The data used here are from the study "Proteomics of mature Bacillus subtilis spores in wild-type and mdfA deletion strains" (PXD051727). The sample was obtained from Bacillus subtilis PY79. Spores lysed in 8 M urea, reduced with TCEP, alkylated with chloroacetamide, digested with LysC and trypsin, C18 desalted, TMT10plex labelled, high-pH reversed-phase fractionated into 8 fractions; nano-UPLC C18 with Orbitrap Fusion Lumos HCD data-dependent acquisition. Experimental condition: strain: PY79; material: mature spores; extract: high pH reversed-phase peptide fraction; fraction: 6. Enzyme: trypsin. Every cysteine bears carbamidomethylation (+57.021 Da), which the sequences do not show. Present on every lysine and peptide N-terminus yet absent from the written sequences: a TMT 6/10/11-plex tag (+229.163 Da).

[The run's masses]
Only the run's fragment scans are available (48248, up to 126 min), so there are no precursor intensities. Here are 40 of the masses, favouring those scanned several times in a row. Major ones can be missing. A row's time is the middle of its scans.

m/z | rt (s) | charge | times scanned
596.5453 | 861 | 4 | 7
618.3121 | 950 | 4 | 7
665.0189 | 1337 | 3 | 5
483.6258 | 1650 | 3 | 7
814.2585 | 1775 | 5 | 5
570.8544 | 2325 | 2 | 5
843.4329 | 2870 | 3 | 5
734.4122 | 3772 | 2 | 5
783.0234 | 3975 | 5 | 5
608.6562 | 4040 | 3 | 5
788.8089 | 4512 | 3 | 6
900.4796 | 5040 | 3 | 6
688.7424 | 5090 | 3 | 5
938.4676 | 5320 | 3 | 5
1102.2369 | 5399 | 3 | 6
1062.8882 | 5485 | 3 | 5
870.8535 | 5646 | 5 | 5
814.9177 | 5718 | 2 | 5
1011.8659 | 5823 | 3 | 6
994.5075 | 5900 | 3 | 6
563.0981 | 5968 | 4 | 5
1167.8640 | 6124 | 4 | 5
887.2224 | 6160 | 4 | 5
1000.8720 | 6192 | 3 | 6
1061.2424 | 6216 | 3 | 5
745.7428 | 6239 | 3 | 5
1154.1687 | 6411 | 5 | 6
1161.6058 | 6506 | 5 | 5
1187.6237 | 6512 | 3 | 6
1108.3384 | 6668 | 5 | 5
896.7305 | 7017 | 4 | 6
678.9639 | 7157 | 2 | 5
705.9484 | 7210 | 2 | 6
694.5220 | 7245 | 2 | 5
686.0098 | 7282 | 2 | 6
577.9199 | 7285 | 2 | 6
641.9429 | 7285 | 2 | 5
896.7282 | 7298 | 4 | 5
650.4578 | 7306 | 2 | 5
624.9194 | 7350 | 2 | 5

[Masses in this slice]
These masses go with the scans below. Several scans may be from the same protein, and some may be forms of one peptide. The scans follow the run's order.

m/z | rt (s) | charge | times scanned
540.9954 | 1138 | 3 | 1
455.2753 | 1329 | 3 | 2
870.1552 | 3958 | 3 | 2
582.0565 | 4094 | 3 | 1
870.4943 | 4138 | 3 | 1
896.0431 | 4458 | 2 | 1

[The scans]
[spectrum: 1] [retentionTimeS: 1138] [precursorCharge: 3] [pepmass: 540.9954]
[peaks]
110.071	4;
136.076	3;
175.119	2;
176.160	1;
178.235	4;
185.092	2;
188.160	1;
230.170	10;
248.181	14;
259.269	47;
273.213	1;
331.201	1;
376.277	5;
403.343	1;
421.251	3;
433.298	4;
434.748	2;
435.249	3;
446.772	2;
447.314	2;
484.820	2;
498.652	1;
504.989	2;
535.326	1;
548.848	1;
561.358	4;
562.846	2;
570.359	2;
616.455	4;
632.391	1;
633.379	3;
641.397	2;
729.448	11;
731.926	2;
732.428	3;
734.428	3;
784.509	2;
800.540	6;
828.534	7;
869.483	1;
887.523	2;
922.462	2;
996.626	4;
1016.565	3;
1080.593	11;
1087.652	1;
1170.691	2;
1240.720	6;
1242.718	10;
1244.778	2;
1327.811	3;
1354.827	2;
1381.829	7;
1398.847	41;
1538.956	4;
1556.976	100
Labelled peaks: {"729.45": "y5", "230.17": "cleaved tag", "828.53": "b4-64", "376.28": "y1", "433.30": "y2", "996.63": "b6-64", "561.36": "y3", "1244.78": "y8", "887.52": "y7", "446.77": "b4^2", "632.39": "y4", "535.33": "p-17^3"}
Possible identities:
1) M(ox)KGTPAQGK 0.90
Source protein: D-alanyl-D-alanine carboxypeptidase DacC (dacC, P39844)

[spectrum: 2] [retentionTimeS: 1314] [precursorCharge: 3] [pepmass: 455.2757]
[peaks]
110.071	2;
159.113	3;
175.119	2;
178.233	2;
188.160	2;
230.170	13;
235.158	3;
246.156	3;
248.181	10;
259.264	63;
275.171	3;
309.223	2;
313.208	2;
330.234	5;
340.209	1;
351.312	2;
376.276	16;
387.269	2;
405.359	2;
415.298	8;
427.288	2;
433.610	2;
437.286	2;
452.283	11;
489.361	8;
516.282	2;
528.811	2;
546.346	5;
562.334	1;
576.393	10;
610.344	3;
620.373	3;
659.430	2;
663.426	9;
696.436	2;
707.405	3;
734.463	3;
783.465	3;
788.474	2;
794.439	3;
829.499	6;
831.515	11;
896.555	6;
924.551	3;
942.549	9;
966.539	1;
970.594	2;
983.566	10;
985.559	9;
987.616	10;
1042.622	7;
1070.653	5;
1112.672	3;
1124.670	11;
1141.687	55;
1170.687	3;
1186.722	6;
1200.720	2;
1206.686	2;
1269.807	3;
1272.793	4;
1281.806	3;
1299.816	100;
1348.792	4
Labelled peaks: {"376.28": "y1", "230.17": "cleaved tag", "831.52": "y6", "987.62": "y7", "576.39": "y3", "663.43": "y4", "489.36": "y2", "734.46": "y5", "924.55": "b7-64", "516.28": "b2-17", "970.59": "y7-17"}
Possible identities:
1) M(ox)RPASSLK 0.90
Source protein: D-alanyl-D-alanine carboxypeptidase DacC (dacC, P39844)

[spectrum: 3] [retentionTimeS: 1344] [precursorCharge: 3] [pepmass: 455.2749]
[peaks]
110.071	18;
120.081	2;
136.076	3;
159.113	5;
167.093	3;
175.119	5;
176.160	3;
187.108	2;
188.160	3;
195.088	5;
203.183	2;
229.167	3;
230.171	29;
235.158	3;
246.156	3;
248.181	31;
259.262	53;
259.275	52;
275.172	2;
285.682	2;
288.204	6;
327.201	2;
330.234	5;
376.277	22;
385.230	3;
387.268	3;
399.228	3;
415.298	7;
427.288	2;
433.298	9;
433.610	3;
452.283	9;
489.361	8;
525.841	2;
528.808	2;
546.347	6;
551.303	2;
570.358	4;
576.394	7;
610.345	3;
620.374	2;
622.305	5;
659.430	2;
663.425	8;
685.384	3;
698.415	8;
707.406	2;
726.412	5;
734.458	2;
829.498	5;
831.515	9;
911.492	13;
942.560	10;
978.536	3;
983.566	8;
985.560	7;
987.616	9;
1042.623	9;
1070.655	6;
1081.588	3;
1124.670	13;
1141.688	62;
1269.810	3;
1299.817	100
Same precursor as scan 2. Recurring here: scan 2's y1, y2, y3, y4, y5, y6 and y7.
Labelled peaks: {"230.17": "cleaved tag", "376.28": "y1", "831.52": "y6", "987.62": "y7", "489.36": "y2", "663.43": "y4", "576.39": "y3", "734.46": "y5"}
Possible identities:
1) M(ox)RPASSLK 0.90
Source protein: D-alanyl-D-alanine carboxypeptidase DacC (dacC, P39844)

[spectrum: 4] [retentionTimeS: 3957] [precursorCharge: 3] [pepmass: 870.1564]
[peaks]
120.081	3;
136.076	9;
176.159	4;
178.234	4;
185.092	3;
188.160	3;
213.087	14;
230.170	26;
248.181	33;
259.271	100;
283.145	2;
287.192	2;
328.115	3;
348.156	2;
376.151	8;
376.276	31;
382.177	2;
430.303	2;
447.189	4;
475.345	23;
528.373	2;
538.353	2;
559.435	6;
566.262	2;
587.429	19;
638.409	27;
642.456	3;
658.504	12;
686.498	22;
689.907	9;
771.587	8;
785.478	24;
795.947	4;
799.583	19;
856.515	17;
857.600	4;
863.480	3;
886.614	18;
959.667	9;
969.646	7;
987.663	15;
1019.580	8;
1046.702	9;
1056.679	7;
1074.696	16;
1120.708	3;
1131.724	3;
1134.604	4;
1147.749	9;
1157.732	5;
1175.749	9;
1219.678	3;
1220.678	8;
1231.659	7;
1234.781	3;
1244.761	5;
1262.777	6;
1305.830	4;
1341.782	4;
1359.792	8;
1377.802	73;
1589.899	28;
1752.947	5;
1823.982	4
Labelled peaks: {"1377.80": "b9", "376.28": "y1", "638.41": "y3", "230.17": "cleaved tag", "785.48": "y4", "475.35": "y2", "686.50": "b2", "799.58": "b3", "587.43": "b1", "886.61": "b4", "856.52": "y5", "1074.70": "b6", "987.66": "b5", "213.09": "int(DP)", "658.50": "a2", "959.67": "a5", "1175.75": "b7", "1046.70": "a6", "136.08": "Imm-Y", "1147.75": "a7", "1019.58": "y6", "771.59": "a3", "1359.79": "b9-18", "376.15": "int(PDY)", "1056.68": "b6-18", "969.65": "b5-18", "1231.66": "y8", "1262.78": "b8", "559.44": "a1", "1157.73": "b7-18", "1752.95": "b12", "1244.76": "b8-18", "1823.98": "b13", "447.19": "int(PDYA)", "1134.60": "y7", "120.08": "Imm-F", "328.12": "int(DPD)", "185.09": "int(DP-28)", "1234.78": "a8", "382.18": "int(YAF)"}
Possible identities:
1) KVISTSTSDPDYAFYVK 0.99
Source protein: Anti-sigma-G factor Gin (csfB, P37534)

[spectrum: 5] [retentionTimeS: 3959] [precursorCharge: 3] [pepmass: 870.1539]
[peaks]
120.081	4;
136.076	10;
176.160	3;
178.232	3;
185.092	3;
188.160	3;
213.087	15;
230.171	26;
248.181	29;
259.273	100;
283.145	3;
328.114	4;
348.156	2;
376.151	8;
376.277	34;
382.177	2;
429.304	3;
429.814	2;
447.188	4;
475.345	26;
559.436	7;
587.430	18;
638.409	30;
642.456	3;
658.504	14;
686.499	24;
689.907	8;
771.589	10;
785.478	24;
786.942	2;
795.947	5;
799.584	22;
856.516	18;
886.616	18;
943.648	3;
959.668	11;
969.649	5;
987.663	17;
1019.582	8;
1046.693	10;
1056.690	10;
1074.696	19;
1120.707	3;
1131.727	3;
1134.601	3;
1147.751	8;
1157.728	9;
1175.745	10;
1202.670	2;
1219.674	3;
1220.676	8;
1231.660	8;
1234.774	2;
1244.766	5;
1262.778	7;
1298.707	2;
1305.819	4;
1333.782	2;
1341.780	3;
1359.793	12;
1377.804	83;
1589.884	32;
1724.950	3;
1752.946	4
The same precursor as scan 4 and at about the same time. Recurring here: scan 4's y1, y2, y3, y4, y5, y6, y7 and y8.
Labelled peaks: {"1377.80": "b9", "376.28": "y1", "1589.88": "b11", "638.41": "y3", "230.17": "cleaved tag", "475.35": "y2", "686.50": "b2", "785.48": "y4", "799.58": "b3", "1074.70": "b6", "587.43": "b1", "886.62": "b4", "856.52": "y5", "987.66": "b5", "213.09": "int(DP)", "658.50": "a2", "1359.79": "b9-18", "959.67": "a5", "1175.75": "b7", "771.59": "a3", "1056.69": "b6-18", "136.08": "Imm-Y", "1157.73": "b7-18", "1231.66": "y8", "1147.75": "a7", "376.15": "int(PDY)", "1019.58": "y6", "559.44": "a1", "1262.78": "b8", "969.65": "b5-18", "1244.77": "b8-18", "120.08": "Imm-F", "447.19": "int(PDYA)", "328.11": "int(DPD)", "1752.95": "b12", "1134.60": "y7", "185.09": "int(DP-28)", "1724.95": "a12", "382.18": "int(YAF)", "1234.77": "a8"}
Possible identities:
1) KVISTSTSDPDYAFYVK 0.99
Source protein: Anti-sigma-G factor Gin (csfB, P37534)

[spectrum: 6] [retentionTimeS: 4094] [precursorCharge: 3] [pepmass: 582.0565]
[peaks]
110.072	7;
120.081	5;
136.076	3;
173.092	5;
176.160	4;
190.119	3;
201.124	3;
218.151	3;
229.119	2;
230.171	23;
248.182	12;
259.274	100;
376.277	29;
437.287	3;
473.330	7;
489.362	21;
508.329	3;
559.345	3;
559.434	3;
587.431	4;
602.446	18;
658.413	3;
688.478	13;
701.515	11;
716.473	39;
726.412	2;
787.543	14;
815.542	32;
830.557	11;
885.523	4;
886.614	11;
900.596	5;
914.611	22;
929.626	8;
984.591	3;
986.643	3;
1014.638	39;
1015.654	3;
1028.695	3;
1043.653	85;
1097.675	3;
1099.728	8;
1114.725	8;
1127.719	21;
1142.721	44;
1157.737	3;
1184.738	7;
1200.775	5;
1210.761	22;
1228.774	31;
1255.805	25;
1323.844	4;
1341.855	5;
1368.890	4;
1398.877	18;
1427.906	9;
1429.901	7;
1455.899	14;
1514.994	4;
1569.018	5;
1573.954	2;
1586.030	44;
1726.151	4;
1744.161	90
Labelled peaks: {"1744.16": "p", "1043.65": "b5", "1142.72": "b6", "716.47": "b2", "815.54": "b3", "376.28": "y1", "1255.81": "b7", "230.17": "cleaved tag", "914.61": "b4", "489.36": "y2", "602.45": "y3", "787.54": "a3", "688.48": "a2", "830.56": "y5", "886.61": "a4", "701.52": "y4", "1114.73": "a6", "929.63": "y6", "1368.89": "b8", "587.43": "b1", "1028.70": "y7", "1157.74": "y8", "1015.65": "a5", "559.43": "a1", "201.12": "int(EV-28)", "229.12": "int(EV)"}
Possible identities:
1) KEVVEVLIK 0.99
Source protein: Sulfate adenylyltransferase (sat, O34764)

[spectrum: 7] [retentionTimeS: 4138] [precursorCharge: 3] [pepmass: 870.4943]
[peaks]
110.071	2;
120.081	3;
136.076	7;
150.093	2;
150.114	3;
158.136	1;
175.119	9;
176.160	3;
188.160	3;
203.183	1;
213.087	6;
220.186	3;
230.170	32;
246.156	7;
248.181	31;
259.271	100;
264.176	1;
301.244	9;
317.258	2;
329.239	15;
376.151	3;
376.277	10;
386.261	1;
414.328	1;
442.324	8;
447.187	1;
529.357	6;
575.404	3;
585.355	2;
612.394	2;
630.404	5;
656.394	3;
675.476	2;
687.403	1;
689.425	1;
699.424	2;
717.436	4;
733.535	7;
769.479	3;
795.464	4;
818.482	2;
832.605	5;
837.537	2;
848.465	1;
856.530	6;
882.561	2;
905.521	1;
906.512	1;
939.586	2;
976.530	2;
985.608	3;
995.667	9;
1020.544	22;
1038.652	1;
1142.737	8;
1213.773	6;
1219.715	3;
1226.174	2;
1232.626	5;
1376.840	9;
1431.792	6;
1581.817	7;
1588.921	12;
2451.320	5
Labelled peaks: {"230.17": "cleaved tag", "1020.54": "b8", "329.24": "b1", "1588.92": "y9", "376.28": "y1", "301.24": "a1", "995.67": "y4", "1376.84": "y7", "1142.74": "y5", "442.32": "b2", "136.08": "Imm-Y", "733.54": "y2", "1213.77": "y6", "529.36": "b3", "1232.63": "b10", "630.40": "b4", "832.61": "y3", "717.44": "b5", "120.08": "Imm-F", "376.15": "int(PDY)", "699.42": "b5-18", "612.39": "b4-18", "818.48": "b6", "447.19": "int(PDYA)", "905.52": "b7", "414.33": "a2"}
Possible identities:
1) VISTSTSDPDYAFYVKK at M+1 0.99
Source protein: Anti-sigma-G factor Gin (csfB, P37534)

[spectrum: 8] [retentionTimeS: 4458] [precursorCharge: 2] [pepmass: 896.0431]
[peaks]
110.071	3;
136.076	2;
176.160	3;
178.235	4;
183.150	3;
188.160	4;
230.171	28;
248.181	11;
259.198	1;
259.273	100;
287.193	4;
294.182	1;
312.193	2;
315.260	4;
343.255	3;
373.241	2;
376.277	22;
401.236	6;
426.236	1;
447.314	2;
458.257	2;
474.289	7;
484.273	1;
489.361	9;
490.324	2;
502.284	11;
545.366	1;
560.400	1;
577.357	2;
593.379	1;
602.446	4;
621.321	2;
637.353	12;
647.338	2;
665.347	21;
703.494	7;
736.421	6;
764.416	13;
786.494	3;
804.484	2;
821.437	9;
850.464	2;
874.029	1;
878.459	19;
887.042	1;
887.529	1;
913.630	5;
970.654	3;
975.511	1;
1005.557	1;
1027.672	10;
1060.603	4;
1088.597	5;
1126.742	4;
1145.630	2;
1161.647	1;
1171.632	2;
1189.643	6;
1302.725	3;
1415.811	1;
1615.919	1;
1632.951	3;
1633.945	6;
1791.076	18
Labelled peaks: {"230.17": "cleaved tag", "376.28": "y1", "665.35": "b4", "878.46": "b7", "1791.08": "p", "764.42": "b5", "637.35": "a4", "502.28": "b3", "1027.67": "y8", "821.44": "b6", "489.36": "y2", "703.49": "y4", "474.29": "a3", "401.24": "b2", "736.42": "a5", "1189.64": "b10", "1088.60": "b9", "913.63": "y6", "602.45": "y3", "1126.74": "y9", "1060.60": "a9", "287.19": "b1", "1302.73": "b11", "970.65": "y7", "373.24": "a2", "850.46": "a7", "647.34": "b4-18", "136.08": "Imm-Y", "1171.63": "b10-18", "312.19": "int(PIT)", "1415.81": "b12", "259.20": "a1", "294.18": "int(PIT-18)", "975.51": "b8", "484.27": "b3-18", "887.04": "p-18^2", "887.53": "p-17^2", "1161.65": "a10"}
Possible identities:
1) GNTYVGGPITLIK 0.99
Source protein: Sulfate adenylyltransferase (sat, O34764)
Another precursor seems to contribute: IFSLNSNPELAK, charge 2, m/z 896.02; its peaks: y2 447.31, b2 490.32, y3 560.40, b3 577.36, y5 786.49, b5 804.48, b7 1005.56

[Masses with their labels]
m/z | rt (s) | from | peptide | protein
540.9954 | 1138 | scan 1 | M(ox)KGTPAQGK | dacC
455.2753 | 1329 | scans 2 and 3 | M(ox)RPASSLK | dacC
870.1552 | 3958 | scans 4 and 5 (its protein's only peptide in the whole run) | KVISTSTSDPDYAFYVK | csfB (rests on one peptide)
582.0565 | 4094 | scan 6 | KEVVEVLIK | sat
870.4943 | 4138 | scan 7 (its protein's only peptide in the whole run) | VISTSTSDPDYAFYVKK at M+1 | csfB (rests on one peptide)
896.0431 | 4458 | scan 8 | GNTYVGGPITLIK | sat

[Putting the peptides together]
- Scans 1, 2 and 3: 2 peptides of D-alanyl-D-alanine carboxypeptidase DacC (dacC, P39844). These scans cover residues 77-84 and 428-436 of its 491 residues.
- Scans 4, 5 and 7: 2 peptides of Anti-sigma-G factor Gin (csfB, P37534). These scans cover residues 36-53 of its 64 residues.
- Scans 6 and 8: 2 peptides of Sulfate adenylyltransferase (sat, O34764). These scans cover residues 141-153 and 363-371 of its 382 residues.